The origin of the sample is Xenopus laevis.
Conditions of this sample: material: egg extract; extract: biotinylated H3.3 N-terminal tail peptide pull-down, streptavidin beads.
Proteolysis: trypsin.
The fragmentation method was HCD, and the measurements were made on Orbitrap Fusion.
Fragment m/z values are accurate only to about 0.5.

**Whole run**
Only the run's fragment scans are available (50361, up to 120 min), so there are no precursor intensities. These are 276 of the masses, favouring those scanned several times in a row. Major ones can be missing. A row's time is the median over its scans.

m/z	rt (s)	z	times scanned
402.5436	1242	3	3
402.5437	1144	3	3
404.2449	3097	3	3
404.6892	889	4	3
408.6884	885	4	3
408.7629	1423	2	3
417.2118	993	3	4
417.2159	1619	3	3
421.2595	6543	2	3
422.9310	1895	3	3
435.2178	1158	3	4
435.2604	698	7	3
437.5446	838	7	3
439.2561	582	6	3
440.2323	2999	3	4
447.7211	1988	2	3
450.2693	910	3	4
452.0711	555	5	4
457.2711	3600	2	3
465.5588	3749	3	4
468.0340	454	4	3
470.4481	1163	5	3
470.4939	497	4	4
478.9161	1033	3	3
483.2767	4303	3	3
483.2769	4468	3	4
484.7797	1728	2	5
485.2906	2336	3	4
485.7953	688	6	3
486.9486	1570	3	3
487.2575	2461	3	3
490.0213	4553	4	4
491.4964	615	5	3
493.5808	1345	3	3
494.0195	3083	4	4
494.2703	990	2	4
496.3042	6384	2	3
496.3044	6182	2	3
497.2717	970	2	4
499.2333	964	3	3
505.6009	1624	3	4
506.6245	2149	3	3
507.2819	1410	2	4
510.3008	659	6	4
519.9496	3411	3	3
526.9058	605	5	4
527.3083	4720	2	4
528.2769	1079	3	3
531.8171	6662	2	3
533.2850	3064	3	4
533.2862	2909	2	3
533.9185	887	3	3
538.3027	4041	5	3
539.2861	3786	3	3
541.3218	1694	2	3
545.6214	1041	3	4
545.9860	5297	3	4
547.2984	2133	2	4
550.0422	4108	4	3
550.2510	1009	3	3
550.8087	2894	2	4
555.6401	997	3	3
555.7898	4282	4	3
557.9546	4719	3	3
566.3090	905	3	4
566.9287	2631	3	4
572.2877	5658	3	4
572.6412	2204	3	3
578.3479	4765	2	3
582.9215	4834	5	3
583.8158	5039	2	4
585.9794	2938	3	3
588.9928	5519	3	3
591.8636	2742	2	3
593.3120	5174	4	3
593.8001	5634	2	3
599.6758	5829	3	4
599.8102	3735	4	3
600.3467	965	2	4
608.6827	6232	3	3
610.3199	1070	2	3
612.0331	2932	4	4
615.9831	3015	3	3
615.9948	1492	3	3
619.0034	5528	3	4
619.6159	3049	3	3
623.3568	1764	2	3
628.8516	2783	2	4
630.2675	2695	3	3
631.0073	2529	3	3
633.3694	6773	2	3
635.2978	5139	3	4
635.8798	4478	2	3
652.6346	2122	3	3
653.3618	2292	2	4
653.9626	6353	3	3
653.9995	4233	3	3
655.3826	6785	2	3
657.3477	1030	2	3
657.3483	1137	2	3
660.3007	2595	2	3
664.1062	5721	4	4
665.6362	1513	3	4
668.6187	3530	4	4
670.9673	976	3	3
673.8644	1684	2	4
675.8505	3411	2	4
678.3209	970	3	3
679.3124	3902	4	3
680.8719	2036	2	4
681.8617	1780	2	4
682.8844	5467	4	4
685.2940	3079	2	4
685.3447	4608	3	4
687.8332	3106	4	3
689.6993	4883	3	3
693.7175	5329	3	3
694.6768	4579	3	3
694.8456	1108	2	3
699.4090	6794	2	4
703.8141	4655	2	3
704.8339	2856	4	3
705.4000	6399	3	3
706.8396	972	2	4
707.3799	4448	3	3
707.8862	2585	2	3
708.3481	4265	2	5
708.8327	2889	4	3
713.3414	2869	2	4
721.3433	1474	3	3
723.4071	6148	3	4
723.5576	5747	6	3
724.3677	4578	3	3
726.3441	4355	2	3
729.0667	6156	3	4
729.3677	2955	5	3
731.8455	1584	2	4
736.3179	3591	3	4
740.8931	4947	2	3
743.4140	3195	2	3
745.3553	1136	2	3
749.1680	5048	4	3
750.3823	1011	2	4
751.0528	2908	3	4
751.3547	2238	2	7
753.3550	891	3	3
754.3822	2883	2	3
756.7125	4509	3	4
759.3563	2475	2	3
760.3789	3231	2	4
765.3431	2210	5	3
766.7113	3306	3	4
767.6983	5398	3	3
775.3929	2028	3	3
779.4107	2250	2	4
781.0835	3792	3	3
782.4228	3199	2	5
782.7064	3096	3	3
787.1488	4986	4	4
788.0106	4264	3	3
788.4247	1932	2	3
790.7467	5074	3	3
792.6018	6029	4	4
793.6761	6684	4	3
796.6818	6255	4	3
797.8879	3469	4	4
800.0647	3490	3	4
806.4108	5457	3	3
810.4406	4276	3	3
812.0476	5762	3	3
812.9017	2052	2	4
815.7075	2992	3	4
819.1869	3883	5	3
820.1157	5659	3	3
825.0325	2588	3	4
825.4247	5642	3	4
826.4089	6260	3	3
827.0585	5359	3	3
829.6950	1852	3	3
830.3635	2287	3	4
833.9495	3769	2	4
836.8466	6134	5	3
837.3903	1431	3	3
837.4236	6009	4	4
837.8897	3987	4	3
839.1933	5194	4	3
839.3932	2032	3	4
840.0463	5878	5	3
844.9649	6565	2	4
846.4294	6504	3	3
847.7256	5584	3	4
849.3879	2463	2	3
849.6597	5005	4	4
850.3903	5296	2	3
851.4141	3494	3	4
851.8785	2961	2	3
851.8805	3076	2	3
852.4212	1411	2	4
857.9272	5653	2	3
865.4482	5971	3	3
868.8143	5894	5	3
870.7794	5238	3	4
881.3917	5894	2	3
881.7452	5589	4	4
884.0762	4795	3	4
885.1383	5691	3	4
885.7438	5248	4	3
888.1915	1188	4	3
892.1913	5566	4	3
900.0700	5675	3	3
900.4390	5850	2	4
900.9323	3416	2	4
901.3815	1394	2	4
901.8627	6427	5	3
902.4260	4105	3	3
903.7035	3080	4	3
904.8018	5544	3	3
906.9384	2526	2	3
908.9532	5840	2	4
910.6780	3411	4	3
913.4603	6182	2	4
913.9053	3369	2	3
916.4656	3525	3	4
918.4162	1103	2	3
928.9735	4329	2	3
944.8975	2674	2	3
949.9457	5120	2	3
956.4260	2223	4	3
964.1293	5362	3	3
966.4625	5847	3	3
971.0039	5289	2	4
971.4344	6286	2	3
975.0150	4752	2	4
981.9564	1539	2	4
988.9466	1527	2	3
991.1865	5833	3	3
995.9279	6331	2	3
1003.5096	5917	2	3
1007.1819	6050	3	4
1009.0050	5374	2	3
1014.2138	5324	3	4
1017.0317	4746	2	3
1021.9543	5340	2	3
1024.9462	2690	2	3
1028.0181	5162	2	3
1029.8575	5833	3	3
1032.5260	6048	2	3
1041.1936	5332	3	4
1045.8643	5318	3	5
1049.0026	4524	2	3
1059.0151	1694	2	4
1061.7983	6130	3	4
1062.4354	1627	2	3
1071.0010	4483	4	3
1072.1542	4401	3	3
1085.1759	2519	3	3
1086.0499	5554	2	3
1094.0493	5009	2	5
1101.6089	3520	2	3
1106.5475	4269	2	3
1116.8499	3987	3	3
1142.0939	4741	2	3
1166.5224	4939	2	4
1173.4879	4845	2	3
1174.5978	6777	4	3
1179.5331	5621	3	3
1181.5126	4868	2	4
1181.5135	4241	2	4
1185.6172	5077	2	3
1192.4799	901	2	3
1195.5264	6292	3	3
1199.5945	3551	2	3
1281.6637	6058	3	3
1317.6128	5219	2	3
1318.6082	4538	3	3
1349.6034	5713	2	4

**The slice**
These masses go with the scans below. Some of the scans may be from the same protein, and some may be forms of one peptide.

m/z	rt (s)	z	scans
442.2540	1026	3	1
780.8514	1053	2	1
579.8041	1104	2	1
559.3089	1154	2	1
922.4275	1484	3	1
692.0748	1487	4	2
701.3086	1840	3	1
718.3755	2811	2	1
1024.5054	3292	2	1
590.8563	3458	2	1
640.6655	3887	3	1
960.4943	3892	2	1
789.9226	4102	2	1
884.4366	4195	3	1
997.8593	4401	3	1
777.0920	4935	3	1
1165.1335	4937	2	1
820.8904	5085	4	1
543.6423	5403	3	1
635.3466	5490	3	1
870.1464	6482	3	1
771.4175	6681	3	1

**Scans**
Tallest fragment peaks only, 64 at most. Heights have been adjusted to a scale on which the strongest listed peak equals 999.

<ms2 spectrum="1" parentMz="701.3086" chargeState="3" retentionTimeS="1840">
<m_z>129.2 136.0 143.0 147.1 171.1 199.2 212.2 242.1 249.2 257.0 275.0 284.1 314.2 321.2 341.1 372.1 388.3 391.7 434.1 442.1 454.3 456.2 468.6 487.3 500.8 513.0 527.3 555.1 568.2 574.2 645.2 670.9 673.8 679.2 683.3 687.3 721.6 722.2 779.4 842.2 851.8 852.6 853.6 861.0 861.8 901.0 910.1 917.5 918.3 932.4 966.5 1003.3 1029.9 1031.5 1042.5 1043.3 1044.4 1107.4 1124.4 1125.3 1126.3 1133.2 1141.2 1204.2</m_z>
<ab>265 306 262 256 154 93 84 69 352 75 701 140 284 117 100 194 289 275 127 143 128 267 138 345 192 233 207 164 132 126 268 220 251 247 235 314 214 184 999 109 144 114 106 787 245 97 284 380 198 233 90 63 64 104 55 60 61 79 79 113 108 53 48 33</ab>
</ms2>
Rank 1: none found

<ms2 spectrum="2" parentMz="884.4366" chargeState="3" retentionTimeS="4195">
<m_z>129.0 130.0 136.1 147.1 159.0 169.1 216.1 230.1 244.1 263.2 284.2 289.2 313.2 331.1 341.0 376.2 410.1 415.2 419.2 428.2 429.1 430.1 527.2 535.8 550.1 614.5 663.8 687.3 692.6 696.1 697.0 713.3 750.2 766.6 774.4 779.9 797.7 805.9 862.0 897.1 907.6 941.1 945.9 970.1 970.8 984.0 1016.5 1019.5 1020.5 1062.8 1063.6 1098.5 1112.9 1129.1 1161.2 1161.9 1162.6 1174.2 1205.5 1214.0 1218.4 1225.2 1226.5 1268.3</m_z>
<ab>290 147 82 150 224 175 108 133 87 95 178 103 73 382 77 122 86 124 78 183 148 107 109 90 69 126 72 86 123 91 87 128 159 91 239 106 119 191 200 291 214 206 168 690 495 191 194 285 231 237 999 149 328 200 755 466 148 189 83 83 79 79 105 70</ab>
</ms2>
Rank 1: TGGDPVSVFTYEIRPGAEEQTQAAK, 90%
Peak labels: y1 +K (147.1) | y3 +AA (289.2) | y17^2 (970.1) | y18^2 +V (1019.5) | y20^2 +VS (1112.9) | y21^2 +P (1161.2) | y22^2 +D (1218.4) | b2 +TG (159.0) | b3 +G (216.1) | b4 +D (331.1) | b5 +P (428.2) | b6 +V (527.2) | b8 +SV (713.3) | y1-18 (129.0) | b4-18 (313.2) | b5-18 (410.1) | imm Y (136.1)

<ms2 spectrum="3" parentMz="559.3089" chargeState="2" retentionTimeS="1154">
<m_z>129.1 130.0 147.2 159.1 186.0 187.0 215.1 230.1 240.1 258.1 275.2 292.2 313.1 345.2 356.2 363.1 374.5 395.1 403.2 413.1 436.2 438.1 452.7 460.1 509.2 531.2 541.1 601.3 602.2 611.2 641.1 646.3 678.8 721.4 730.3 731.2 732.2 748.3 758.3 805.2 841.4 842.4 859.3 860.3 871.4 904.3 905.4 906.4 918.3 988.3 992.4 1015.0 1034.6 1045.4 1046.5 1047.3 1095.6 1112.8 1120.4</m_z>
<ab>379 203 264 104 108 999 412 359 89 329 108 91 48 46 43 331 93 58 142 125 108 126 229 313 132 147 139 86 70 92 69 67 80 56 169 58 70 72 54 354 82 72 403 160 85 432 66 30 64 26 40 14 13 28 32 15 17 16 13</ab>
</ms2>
Rank 1: EEEITQLKK, 70%; anything else, 30%
Peak labels: y1 +K (147.2) | y2 +K (275.2) | y7 (859.3) | y8 +E (988.3) | b6 (730.3) | y1-18 (129.1) | y7-18 (841.4) | b6 M+1 (731.2) | y7 M+1 (860.3)

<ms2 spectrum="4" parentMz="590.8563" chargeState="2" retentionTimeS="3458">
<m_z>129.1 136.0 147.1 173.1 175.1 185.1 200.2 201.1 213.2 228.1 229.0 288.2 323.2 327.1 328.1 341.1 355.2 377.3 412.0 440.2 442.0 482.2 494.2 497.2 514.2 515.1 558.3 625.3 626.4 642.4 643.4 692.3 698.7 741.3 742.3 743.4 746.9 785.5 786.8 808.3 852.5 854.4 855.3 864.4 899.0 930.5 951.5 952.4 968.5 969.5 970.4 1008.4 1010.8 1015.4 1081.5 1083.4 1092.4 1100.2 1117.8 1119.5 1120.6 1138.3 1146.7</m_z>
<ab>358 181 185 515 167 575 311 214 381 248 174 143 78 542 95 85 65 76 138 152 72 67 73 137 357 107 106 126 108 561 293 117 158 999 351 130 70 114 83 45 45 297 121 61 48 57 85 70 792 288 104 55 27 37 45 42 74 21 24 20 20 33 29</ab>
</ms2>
Rank 1: VLNIVQPEIR, 99%
Peak labels: y1 +R (175.1) | y2 +I (288.2) | y4 +PE (514.2) | y5 +Q (642.4) | y6 +V (741.3) | y7 +I (854.4) | y8 +N (968.5) | y9 +L (1081.5) | b2 +VL (213.2) | b3 +N (327.1) | b4 +I (440.2) | y4-17 (497.2) | y5-17 (625.3) | y8-17 (951.5) | a2 (185.1) | y4 M+1 (515.1) | y5 M+1 (643.4) | y6 M+1 (742.3) | y7 M+1 (855.3) | y8 M+1 (969.5)

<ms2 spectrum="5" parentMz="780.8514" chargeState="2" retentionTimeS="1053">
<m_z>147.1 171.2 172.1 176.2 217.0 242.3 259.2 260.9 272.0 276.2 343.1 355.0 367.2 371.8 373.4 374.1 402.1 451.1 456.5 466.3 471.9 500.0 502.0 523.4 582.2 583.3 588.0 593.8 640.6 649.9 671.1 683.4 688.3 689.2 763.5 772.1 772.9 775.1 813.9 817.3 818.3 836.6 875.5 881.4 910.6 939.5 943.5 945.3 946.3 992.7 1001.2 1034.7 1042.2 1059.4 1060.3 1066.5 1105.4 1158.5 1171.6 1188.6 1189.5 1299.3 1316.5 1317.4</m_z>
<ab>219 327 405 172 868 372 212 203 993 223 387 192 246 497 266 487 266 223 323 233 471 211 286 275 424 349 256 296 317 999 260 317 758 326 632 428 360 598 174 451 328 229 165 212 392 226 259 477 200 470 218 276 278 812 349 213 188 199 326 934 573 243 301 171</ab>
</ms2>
Rank 1: MLQENQESEEAPR, 99%
Peak labels: y2 +PR (272.0) | y3 +A (343.1) | y6 +SEE (688.3) | y7 +E (817.3) | y8 +Q (945.3) | y9 +N (1059.4) | y10 +E (1188.6) | y11 +Q (1316.5) | b4 (502.0) | y6-17 (671.1) | b3-18 (355.0) | a2 (217.0) | precursor-18^2 (772.1) | y6 M+1 (689.2) | y8 M+1 (946.3) | y9 M+1 (1060.3) | y10 M+1 (1189.5) | y11 M+1 (1317.4)

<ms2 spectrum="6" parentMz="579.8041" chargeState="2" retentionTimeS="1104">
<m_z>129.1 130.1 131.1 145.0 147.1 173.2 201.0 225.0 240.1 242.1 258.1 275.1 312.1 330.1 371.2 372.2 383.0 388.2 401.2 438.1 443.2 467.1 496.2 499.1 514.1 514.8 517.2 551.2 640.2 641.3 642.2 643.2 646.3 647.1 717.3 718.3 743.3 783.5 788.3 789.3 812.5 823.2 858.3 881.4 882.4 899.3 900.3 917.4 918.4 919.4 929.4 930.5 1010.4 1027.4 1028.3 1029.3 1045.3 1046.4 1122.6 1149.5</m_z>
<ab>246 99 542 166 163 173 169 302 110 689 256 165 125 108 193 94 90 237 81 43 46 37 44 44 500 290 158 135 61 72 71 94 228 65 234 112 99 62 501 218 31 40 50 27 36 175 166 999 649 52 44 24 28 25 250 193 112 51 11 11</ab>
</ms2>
Rank 1: IQEAAEELQK, 99%
Peak labels: y1 +K (147.1) | y2 +Q (275.1) | y3 +L (388.2) | y4 +E (517.2) | y5 +E (646.3) | y6 +A (717.3) | y7 +A (788.3) | y8 +E (917.4) | y9 +Q (1045.3) | b2 +IQ (242.1) | b3 +E (371.2) | b6 +AAE (642.2) | y1-18 (129.1) | y2-17 (258.1) | y8-18 (899.3) | y9-18 (1027.4) | y9-17 (1028.3) | b2-17 (225.0) | b5-17 (496.2) | a7 (743.3) | y5 M+1 (647.1) | y6 M+1 (718.3) | y7 M+1 (789.3) | y8 M+1 (918.4) | y9-17 M+1 (1029.3) | y9 M+1 (1046.4)

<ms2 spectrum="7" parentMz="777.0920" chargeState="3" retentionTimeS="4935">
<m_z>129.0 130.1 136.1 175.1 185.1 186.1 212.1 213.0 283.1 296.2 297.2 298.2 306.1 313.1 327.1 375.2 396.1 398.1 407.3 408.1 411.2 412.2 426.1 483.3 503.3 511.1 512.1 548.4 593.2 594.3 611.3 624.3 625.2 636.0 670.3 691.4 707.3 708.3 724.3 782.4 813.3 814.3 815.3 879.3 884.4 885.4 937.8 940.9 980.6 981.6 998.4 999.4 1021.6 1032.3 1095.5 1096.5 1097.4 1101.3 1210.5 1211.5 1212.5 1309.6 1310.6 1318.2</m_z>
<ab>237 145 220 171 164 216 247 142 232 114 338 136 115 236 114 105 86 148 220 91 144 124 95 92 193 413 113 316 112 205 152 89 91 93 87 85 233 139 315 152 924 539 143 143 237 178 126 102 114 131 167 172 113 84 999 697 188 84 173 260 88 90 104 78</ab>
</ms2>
Rank 1: QALLGQLPAQVDPNAPNVQVTR, 99%
Peak labels: y1 +R (175.1) | y3 +VT (375.2) | y4 +Q (503.3) | y7 +PNV (813.3) | y7^2 (407.3) | y8 +A (884.4) | y9 +N (998.4) | y10 +P (1095.5) | y10^2 (548.4) | y11 +D (1210.5) | y12 +V (1309.6) | y21^2 (1101.3) | b3 +QAL (313.1) | b4 +L (426.1) | b5 +G (483.3) | b6 +Q (611.3) | b7 +L (724.3) | b6-18 (593.2) | b7-17 (707.3) | b7-17 M+1 (708.3) | y7 M+1 (814.3) | y10 M+1 (1096.5)

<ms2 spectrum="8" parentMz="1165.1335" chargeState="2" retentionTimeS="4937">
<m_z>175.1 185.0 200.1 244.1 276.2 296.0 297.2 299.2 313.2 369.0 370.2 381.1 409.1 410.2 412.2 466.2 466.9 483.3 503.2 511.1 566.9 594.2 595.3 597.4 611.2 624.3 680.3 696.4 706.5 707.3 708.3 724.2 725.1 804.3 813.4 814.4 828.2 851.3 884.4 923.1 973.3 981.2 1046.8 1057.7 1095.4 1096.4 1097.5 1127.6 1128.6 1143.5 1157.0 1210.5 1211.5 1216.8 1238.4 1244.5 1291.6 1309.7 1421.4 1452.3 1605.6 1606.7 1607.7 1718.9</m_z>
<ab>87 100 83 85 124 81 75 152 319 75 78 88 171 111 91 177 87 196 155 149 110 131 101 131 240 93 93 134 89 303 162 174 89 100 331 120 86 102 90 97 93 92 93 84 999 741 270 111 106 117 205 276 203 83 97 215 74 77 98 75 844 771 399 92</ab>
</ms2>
The same neutral mass as scan 7, at another charge and at about the same time. Shared peaks include that scan's b7, y1, y4, y7, y8, y10, y11 and y12.
Rank 1: QALLGQLPAQVDPNAPNVQVTR, 99%
Peak labels: y1 +R (175.1) | y2 +T (276.2) | y4 +QV (503.2) | y7 +PNV (813.4) | y8 +A (884.4) | y10 +PN (1095.4) | y11 +D (1210.5) | y12 +V (1309.7) | y15 +PAQ (1605.6) | y16 +L (1718.9) | b2 +QA (200.1) | b3 +L (313.2) | b5 +LG (483.3) | b6 +Q (611.2) | b7 +L (724.2) | y12-18 (1291.6) | b3-17 (296.0) | b4-17 (409.1) | b5-17 (466.2) | b6-17 (594.2) | b7-18 (706.5) | b7-17 (707.3) | b8-17 (804.3) | a7 (696.4) | b7-17 M+1 (708.3) | b7 M+1 (725.1) | y7 M+1 (814.4) | y10 M+1 (1096.4) | y11 M+1 (1211.5) | y15 M+1 (1606.7)

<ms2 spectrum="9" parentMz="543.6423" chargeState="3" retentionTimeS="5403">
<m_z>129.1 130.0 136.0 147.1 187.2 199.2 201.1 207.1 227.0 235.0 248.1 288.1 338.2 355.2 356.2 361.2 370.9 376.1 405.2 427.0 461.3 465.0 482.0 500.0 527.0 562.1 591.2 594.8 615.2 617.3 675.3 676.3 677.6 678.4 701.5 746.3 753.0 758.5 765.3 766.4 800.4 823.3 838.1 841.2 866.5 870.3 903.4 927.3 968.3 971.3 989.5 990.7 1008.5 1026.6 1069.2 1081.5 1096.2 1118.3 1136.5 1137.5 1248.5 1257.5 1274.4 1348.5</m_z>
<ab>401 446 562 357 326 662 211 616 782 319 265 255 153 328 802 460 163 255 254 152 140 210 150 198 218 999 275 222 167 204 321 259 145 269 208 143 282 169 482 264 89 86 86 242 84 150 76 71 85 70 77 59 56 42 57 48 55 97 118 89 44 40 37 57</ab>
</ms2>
Rank 1: LIQLEEDIISVTQK, 99%
Peak labels: y1 +K (147.1) | y3 +TQ (376.1) | y5 +SV (562.1) | y6 +I (675.3) | y8 +DI (903.4) | y11 +LEE (1274.4) | y13^2 +IQ (758.5) | b2 +LI (227.0) | b3 +Q (355.2) | b7 (841.2) | b12^2 (678.4) | y1-18 (129.1) | y11-17 (1257.5) | b7-18 (823.3) | b10-18 (1136.5) | a2 (199.2) | b3-17 or y6^2 (338.2) | b10-18 M+1 (1137.5)

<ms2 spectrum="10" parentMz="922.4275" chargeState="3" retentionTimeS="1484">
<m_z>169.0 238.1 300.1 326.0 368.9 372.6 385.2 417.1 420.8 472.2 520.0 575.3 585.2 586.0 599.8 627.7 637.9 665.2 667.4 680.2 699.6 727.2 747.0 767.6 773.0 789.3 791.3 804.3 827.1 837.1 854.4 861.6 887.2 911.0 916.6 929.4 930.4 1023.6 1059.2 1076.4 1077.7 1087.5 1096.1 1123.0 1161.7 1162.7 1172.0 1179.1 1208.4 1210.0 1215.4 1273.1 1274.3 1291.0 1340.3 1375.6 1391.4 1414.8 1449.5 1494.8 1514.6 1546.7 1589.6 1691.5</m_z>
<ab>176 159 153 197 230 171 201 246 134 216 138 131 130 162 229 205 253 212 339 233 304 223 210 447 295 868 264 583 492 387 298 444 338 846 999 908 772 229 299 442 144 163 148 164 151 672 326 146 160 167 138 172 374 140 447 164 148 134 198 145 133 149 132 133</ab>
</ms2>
Rank 1: GQGSLGDKDPLADHTNTEPEGATGNQR, 99%
Peak labels: y3 +NQR (417.1) | y5 +TG (575.3) | y9 (929.4) | y20^2 (1076.4) | y25^2 (1291.0) | b8^2 (372.6) | b13^2 (627.7) | b15^2 +HT (747.0) | b16^2 +N (804.3) | b17^2 +T (854.4) | b22^2 (1096.1) | b2-17 (169.0) | a6 (472.2) | precursor-18^3 (916.6)

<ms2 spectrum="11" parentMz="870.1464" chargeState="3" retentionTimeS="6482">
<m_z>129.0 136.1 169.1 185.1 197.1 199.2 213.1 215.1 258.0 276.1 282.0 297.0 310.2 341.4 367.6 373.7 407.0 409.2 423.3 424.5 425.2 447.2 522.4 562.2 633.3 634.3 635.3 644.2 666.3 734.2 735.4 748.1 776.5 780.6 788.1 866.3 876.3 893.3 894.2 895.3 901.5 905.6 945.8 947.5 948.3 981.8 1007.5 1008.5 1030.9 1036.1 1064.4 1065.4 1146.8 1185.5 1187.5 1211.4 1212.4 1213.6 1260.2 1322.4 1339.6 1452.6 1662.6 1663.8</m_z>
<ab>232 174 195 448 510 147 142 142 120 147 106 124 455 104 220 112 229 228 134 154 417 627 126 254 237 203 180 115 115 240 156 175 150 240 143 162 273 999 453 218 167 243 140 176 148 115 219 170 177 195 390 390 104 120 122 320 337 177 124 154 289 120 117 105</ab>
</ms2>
Rank 1: LVPVIPAQQPLLQFGNPYASQATR, 99%
Peak labels: y2 +TR (276.1) | y5 +SQA (562.2) | y6 +A (633.3) | y8 +PY (893.3) | y8^2 (447.2) | y9 +N (1007.5) | y10 +G (1064.4) | y11 +F (1211.4) | y12 +Q (1339.6) | y13 +L (1452.6) | b2 +LV (213.1) | b3 +P (310.2) | b4 +V (409.2) | b5 +I (522.4) | y8-17 (876.3) | a2 (185.1) | imm Y (136.1) | y8 M+1 (894.2) | y9 M+1 (1008.5)

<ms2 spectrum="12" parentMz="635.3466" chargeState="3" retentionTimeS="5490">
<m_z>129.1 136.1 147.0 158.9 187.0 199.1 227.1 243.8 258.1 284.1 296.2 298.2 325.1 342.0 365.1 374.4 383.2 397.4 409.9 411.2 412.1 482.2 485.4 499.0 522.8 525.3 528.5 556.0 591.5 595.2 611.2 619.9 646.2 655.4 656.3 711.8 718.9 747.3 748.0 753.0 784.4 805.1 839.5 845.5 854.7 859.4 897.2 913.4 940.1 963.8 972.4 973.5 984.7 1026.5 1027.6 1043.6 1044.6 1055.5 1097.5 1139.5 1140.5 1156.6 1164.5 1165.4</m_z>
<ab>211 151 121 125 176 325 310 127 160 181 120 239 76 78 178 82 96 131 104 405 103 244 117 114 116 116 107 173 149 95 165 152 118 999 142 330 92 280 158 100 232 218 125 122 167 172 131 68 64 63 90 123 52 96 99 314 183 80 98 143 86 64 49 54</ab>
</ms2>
Rank 1: (pyro)-QLADALAQLSIRDELHK, 99%
Peak labels: y1 +K (147.0) | y2 +H (284.1) | y3 +L (397.4) | y3^2 (199.1) | y9^2 (556.0) | y10^2 +Q (619.9) | y11^2 +A (655.4) | y12^2 +L (711.8) | y13^2 +A (747.3) | y14^2 +D (805.1) | y16^2 +LA (897.2) | b3 +(pyro)-QLA (296.2) | b4 +D (411.2) | b5 +A (482.2) | b6 +L (595.2) | y1-18 (129.1) | a4 (383.2) | b4 M+1 (412.1)

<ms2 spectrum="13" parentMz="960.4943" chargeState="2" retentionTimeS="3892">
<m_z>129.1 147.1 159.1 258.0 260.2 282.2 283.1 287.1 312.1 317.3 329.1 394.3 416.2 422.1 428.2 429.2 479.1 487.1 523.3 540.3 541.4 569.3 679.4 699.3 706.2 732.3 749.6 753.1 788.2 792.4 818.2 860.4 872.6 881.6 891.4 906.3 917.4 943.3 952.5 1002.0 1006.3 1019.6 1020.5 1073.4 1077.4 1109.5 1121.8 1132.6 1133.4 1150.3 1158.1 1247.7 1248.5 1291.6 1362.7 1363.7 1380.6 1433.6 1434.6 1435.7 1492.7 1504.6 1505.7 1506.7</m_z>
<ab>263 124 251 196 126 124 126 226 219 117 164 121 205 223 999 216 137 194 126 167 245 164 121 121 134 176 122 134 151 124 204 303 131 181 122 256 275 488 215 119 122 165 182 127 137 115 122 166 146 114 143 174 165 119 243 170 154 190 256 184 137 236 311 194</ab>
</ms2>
Rank 1: SAQEAADDIINNHLPALK, 99%
Peak labels: y1 +K (147.1) | y2 +L (260.2) | y4 +PA (428.2) | y5 +L (541.4) | y7 +NH (792.4) | y8 +N (906.3) | y9 +I (1019.6) | y10 +I (1132.6) | y11 +D (1247.7) | y12 +D (1362.7) | y13 +A (1433.6) | y14 +A (1504.6) | y14^2 (753.1) | y16^2 +QE (881.6) | b2 +SA (159.1) | b3 +Q (287.1) | b4 +E (416.2) | b5 +A (487.1) | b8 +ADD (788.2) | b14 (1492.7) | y1-18 (129.1) | y5-18 (523.3) | b6-18 (540.3) | y4 M+1 (429.2) | y10 M+1 (1133.4) | y11 M+1 (1248.5) | y12 M+1 (1363.7)

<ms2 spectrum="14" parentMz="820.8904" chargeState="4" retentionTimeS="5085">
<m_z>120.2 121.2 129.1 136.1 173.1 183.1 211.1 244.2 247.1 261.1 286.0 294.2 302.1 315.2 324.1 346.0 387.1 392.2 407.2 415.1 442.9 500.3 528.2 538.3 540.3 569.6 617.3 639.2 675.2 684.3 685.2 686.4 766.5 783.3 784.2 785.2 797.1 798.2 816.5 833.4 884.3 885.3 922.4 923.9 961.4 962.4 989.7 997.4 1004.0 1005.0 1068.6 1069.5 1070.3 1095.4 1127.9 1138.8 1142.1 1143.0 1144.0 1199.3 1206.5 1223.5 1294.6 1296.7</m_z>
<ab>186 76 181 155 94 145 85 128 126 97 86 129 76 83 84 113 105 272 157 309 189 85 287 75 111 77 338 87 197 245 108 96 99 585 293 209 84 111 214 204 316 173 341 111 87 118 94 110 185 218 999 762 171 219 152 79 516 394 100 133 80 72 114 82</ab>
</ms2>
Rank 1: VDAESHMVGSYGPRVEEYEFLTPLEEAPK as its M+1 isotope, 60%; anything else, 40%
Peak labels: y2 +PK (244.2) | y3 +A (315.2) | y7 (783.3) | y7^2 (392.2) | y8 +T (884.3) | y8^2 (442.9) | y9 +L (997.4) | y21^2 (1206.5) | b3 +VDA (286.0) | b4 +E (415.1) | b6 +SH (639.2) | b12^2 (617.3) | b17^2 (922.4) | b18^2 +Y (1004.0) | b19^2 +E (1068.6) | b20^2 +F (1142.1) | imm F (120.2) | imm Y (136.1) | y7 M+1 (784.2) | y8 M+1 (885.3)

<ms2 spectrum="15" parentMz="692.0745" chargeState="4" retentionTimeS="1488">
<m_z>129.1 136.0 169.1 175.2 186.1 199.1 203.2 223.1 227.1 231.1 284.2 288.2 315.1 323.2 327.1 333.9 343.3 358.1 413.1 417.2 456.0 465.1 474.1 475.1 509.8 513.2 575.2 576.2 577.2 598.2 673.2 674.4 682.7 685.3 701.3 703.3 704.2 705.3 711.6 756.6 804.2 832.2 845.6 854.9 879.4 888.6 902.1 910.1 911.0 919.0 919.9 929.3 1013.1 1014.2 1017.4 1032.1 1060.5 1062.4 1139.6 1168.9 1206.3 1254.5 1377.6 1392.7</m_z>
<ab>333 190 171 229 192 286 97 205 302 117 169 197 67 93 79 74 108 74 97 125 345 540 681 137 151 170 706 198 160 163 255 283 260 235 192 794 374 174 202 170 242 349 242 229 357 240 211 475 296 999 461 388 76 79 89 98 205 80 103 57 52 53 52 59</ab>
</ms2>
The same neutral mass as scan 10, at another charge and at about the same time. Shared peaks include scan 10's b16^2, y3, y5 and y9.
Rank 1: GQGSLGDKDPLADHTNTEPEGATGNQR, 90%
Peak labels: y1 +R (175.2) | y3 +NQ (417.2) | y4 +G (474.1) | y5 +T (575.2) | y5^2 (288.2) | y7 +GA (703.3) | y8 +E (832.2) | y9 +P (929.3) | y14^2 (756.6) | b2 +GQ (186.1) | b12 (1139.6) | b13 +D (1254.5) | b16^2 +HTN (804.2) | b18^2 +TE (919.0) | b20^2 +PE (1032.1) | b21^2 +G (1060.5) | y4-18 (456.0) | y7-18 (685.3) | b2-17 (169.1) | b18-18^2 (910.1) | b7-17 or y17-18^3 (598.2) | b17-18^2 or b17-17^2 (845.6) | y4 M+1 (475.1) | y5 M+1 (576.2) | y7 M+1 (704.2)

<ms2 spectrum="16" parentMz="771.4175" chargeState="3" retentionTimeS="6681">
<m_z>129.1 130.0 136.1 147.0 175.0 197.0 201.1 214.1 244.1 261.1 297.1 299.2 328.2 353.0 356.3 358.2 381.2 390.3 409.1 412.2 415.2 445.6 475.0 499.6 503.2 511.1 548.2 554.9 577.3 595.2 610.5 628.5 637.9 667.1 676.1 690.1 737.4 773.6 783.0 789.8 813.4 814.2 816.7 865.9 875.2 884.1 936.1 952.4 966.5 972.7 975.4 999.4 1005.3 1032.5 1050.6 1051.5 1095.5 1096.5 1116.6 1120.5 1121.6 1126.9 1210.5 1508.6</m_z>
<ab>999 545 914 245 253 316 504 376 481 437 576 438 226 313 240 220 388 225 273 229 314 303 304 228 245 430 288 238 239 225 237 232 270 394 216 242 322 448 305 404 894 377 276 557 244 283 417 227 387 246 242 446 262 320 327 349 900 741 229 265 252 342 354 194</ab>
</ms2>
Relative to scan 8, the neutral mass is about 17.02 Da lighter. The peaks in common include that scan's y1, y4, y7, y10 and y11.
Rank 1: (pyro)-QALLGQLPAQVDPNAPNVQVTR, 99%
Peak labels: y1 +R (175.0) | y4 +QVT (503.2) | y7 +PNV (813.4) | y9^2 +NA (499.6) | y10 +P (1095.5) | y10^2 (548.2) | y11 +D (1210.5) | y14 +AQV (1508.6) | y18^2 (952.4) | b4 (409.1) | b9 (875.2) | y3-17 (358.2) | b6-17 (577.3) | y7 M+1 (814.2) | y10 M+1 (1096.5)

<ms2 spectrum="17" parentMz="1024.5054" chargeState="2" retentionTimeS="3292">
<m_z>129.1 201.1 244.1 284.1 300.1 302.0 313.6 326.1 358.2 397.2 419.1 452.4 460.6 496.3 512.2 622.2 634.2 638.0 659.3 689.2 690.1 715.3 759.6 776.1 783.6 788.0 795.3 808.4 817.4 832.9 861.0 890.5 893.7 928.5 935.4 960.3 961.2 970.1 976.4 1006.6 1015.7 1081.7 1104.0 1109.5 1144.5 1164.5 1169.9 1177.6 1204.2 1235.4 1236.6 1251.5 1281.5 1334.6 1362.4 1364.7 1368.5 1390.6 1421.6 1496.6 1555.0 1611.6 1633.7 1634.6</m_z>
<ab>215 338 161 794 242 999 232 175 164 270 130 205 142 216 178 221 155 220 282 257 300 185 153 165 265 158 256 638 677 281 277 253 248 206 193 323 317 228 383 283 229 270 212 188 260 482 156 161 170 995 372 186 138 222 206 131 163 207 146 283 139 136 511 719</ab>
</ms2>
Rank 1: AETLPDSVASTSLSTTENPK, 99%
Peak labels: y2 +PK (244.1) | y3 +N (358.2) | y6 +TTE (689.2) | y9 +SLS (976.4) | y11 +ST (1164.5) | y12 +A (1235.4) | y13 +V (1334.6) | y14 +S (1421.6) | y16 +PD (1633.7) | y16^2 (817.4) | b2 +AE (201.1) | b3 +T (302.0) | b5 +LP (512.2) | y16-18^2 (808.4) | b3-18 (284.1) | b4-18 (397.2) | b8-18 (795.3) | precursor-18^2 (1015.7) | y12 M+1 (1236.6)

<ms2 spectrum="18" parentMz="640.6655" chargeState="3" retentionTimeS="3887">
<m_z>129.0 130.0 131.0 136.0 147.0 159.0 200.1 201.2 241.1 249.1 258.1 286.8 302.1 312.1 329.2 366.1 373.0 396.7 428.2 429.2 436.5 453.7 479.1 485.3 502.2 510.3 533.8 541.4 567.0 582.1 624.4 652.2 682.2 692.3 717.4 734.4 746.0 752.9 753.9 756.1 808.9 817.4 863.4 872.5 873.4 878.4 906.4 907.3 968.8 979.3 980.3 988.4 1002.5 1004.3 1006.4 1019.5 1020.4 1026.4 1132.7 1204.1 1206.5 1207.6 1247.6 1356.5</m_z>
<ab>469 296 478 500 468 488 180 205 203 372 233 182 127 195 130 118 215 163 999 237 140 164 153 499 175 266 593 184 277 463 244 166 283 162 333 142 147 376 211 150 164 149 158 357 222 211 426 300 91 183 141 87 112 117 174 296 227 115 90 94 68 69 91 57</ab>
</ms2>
The same neutral mass as scan 13, at another charge and at about the same time. The peaks in common include that scan's y1, y4, y5, y8, y9, y10, y11 and y14^2.
Rank 1: SAQEAADDIINNHLPALK, 99%
Peak labels: y1 +K (147.0) | y4 +PAL (428.2) | y5 +L (541.4) | y7^2 +NH (396.7) | y8 +N (906.4) | y8^2 (453.7) | y9 +I (1019.5) | y9^2 (510.3) | y10 +I (1132.7) | y10^2 (567.0) | y11 +D (1247.6) | y11^2 (624.4) | y13^2 +AD (717.4) | y14^2 +A (752.9) | y15^2 +E (817.4) | b2 +SA (159.0) | y1-18 (129.0) | y9-17 (1002.5) | y16-18^2 (872.5) | b17-18^2 (878.4) | a2 (131.0) | y12^2 or b13-17^2 (682.2) | y4 M+1 (429.2) | y8 M+1 (907.3) | y9 M+1 (1020.4)

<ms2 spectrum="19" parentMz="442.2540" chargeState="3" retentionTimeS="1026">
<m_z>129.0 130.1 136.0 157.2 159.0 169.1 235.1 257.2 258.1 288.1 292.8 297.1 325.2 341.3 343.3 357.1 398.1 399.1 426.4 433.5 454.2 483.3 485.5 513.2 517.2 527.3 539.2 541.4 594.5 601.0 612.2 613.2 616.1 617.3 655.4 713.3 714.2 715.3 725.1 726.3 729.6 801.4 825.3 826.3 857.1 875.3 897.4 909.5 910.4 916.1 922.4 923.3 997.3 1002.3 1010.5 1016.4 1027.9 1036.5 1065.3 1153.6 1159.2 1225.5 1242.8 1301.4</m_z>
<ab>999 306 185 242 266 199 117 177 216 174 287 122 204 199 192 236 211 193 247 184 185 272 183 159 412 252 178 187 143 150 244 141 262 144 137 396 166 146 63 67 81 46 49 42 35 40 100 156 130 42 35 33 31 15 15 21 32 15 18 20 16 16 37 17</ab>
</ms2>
Rank 1: TGEKPVPVEQIK, 95%
Peak labels: y4 (517.2) | y5 +V (616.1) | y6 +P (713.3) | y6^2 (357.1) | y8 +PV (909.5) | b2 +TG (159.0) | b3 +E (288.1) | b5 +KP (513.2) | b5^2 (257.2) | y1-18 (129.0) | b4-18 (398.1) | b6 or y11^2 (612.2) | y6 M+1 (714.2)

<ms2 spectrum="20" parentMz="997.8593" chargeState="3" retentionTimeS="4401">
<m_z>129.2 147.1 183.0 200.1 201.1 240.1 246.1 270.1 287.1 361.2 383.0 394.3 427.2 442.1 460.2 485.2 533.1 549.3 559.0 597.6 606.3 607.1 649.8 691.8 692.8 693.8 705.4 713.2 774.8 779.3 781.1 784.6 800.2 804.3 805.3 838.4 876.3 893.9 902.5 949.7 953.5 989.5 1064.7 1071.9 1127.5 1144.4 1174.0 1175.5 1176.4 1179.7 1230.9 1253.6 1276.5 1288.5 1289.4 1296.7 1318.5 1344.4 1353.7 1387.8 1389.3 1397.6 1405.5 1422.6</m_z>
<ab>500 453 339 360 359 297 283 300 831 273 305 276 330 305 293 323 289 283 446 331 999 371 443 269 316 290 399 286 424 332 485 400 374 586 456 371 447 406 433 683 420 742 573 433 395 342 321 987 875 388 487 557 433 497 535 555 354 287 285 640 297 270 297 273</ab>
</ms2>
Rank 1: AQSLSFSQVQKPLSTTLGEGQVVGSTDVK, 99%
Peak labels: y1 +K (147.1) | y2 +V (246.1) | y3 +D (361.2) | y5 +ST (549.3) | y6 +G (606.3) | y7 +V (705.4) | y8 +V (804.3) | y10 +GQ (989.5) | y12 +GE (1175.5) | y21^2 (1071.9) | y23^2 +SQ (1179.7) | y24^2 +F (1253.6) | y25^2 +S (1296.7) | y26^2 +L (1353.7) | y26^3 (902.5) | b2 +AQ (200.1) | b3 +S (287.1) | b22^2 (1144.4) | y26-18^2 (1344.4) | b13-17 (1397.6) | y6 M+1 (607.1) | y12 M+1 (1176.4)

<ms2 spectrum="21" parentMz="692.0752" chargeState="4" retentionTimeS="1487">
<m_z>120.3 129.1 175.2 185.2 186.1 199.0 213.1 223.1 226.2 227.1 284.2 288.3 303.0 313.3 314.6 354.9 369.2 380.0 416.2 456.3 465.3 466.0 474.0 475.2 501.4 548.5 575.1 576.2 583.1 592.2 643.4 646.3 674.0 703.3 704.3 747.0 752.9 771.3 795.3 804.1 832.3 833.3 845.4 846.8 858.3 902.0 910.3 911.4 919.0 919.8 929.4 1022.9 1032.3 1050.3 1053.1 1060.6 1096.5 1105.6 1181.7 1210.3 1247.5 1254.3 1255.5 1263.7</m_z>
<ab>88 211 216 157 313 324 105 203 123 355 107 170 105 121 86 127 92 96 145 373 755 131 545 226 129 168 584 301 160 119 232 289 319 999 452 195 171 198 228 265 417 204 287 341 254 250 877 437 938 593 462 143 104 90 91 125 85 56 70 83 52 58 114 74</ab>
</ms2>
The same precursor as scan 15 and at about the same time. Shared peaks include that scan's b21^2, y1, y4, y5, y5^2, y7, y8 and y9.
Rank 1: GQGSLGDKDPLADHTNTEPEGATGNQR, 99%
Peak labels: y1 +R (175.2) | y2 +Q (303.0) | y4 +GN (474.0) | y5 +T (575.1) | y5^2 (288.3) | y6 +A (646.3) | y7 +G (703.3) | y8 +E (832.3) | y9 +P (929.4) | y9^2 (465.3) | b2 +GQ (186.1) | b9 (858.3) | b13 (1254.3) | b15^2 +HT (747.0) | b16^2 +N (804.1) | b18^2 +TE (919.0) | b20^2 +PE (1032.3) | b21^2 +G (1060.6) | y4-18 (456.3) | y12-18 (1255.5) | b11-18 (1050.3) | b17-18^2 (845.4) | b20-18^2 (1022.9) | y4 M+1 (475.2) | y7 M+1 (704.3) | y8 M+1 (833.3)

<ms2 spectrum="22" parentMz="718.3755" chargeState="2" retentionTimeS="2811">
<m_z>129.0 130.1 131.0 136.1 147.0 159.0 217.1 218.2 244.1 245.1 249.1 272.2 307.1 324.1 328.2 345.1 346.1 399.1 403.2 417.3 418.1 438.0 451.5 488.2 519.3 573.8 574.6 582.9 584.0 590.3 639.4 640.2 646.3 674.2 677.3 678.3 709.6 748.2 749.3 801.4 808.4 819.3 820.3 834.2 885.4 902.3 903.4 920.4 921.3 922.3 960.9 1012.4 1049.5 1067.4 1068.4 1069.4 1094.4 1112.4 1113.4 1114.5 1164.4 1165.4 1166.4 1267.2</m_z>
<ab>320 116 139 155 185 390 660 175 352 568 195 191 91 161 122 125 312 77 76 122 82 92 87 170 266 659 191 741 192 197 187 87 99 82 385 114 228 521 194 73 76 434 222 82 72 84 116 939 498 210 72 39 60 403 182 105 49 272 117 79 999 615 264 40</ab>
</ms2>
Rank 1: SALPFTAASASSTPK, 99%
Peak labels: y1 +K (147.0) | y3 +TP (345.1) | y5 +SS (519.3) | y6 +A (590.3) | y7 +S (677.3) | y8 +A (748.2) | y9 +A (819.3) | y10 +T (920.4) | y11 +F (1067.4) | y12 +P (1164.4) | y12^2 (582.9) | y13^2 +L (639.4) | b2 +SA (159.0) | b3 +L (272.2) | y1-18 (129.0) | y3-17 (328.2) | y9-18 (801.4) | y10-18 (902.3) | y10-17 (903.4) | y11-18 (1049.5) | a2 (131.0) | a5 (488.2) | y2 or a3 (244.1) | precursor-18^2 (709.6) | y7 M+1 (678.3) | y8 M+1 (749.3) | y9 M+1 (820.3) | y10 M+1 (921.3) | y11 M+1 (1068.4) | y12 M+1 (1165.4)

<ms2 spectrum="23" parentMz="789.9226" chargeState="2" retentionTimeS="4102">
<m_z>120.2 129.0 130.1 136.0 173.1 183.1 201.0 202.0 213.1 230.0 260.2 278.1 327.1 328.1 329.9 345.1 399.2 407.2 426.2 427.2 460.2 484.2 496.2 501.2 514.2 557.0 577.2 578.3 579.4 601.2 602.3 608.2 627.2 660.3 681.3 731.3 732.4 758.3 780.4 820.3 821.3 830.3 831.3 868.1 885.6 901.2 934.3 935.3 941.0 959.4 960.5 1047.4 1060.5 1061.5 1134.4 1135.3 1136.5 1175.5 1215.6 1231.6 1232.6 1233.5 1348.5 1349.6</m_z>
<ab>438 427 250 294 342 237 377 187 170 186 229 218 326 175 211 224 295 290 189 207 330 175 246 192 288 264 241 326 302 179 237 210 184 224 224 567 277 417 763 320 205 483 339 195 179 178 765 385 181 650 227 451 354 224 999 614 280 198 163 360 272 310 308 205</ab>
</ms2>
Rank 1: EAFGNTEVATVTVLK, 99%
Peak labels: y2 +LK (260.2) | y4 +TV (460.2) | y6 +TV (660.3) | y7 +A (731.3) | y8 +V (830.3) | y9 +E (959.4) | y10 +T (1060.5) | y12 +GN (1231.6) | b2 +EA (201.0) | y1-18 (129.0) | b5-18 (501.2) | b9-18 (901.2) | a2 (173.1) | imm F (120.2) | y7 M+1 (732.4) | y9 M+1 (960.5) | y10 M+1 (1061.5) | y12 M+1 (1232.6)

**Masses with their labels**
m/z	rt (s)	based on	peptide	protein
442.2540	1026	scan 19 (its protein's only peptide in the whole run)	TGEKPVPVEQIK	med6.L (rests on one peptide)
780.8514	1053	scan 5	MLQENQESEEAPR	PDZ and LIM domain protein 1 (A0A8J0PSM3)
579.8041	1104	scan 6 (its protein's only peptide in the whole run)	IQEAAEELQK	arf4 (rests on one peptide)
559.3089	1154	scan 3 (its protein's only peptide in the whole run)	EEEITQLKK (uncertain)	Paraneoplastic antigen Ma-like C-terminal domain-containing protein (A0A974H076), if the peptide is right (rests on one peptide)
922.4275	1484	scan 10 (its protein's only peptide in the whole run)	GQGSLGDKDPLADHTNTEPEGATGNQR	dclre1a.L (rests on one peptide)
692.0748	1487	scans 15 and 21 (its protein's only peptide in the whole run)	GQGSLGDKDPLADHTNTEPEGATGNQR	dclre1a.L (rests on one peptide)
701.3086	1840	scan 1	unlabelled	-
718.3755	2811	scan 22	SALPFTAASASSTPK	PDZ and LIM domain protein 1 (A0A8J0PSM3)
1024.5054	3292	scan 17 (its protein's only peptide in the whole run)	AETLPDSVASTSLSTTENPK	golga5.S (rests on one peptide)
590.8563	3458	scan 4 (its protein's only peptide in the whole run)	VLNIVQPEIR	Proteasome activator complex subunit 2 (A0A1L8HPK4) (rests on one peptide)
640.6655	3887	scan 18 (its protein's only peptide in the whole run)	SAQEAADDIINNHLPALK	amdhd1 (rests on one peptide)
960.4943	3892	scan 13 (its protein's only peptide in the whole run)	SAQEAADDIINNHLPALK	amdhd1 (rests on one peptide)
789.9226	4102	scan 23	EAFGNTEVATVTVLK	tax1bp1.S
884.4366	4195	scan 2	TGGDPVSVFTYEIRPGAEEQTQAAK	scyl1
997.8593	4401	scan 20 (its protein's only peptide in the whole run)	AQSLSFSQVQKPLSTTLGEGQVVGSTDVK	tdrd6.L (rests on one peptide)
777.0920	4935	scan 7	QALLGQLPAQVDPNAPNVQVTR	arhgdig.L
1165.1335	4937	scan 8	QALLGQLPAQVDPNAPNVQVTR	arhgdig.L
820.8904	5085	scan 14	VDAESHMVGSYGPRVEEYEFLTPLEEAPK as its M+1 isotope (uncertain)	arhgdig.L, if the peptide is right
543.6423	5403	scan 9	LIQLEEDIISVTQK	tax1bp1.S
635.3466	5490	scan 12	(pyro)-QLADALAQLSIRDELHK	tax1bp1.S
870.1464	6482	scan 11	LVPVIPAQQPLLQFGNPYASQATR	tax1bp1.S
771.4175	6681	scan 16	(pyro)-QALLGQLPAQVDPNAPNVQVTR	arhgdig.L

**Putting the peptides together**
- Scans 5 and 22: 2 peptides of PDZ and LIM domain protein 1 (XELAEV_18004505mg, A0A8J0PSM3). These scans cover residues 123-137 and 197-209 of its 325 residues.
- Scans 9, 11, 12 and 23: 4 peptides of Tax1 binding protein 1 S homeolog isoform X1 (tax1bp1.S, A0A8J1L236). These scans cover residues 236-249, 409-425, 495-509 and 660-683 of its 840 residues.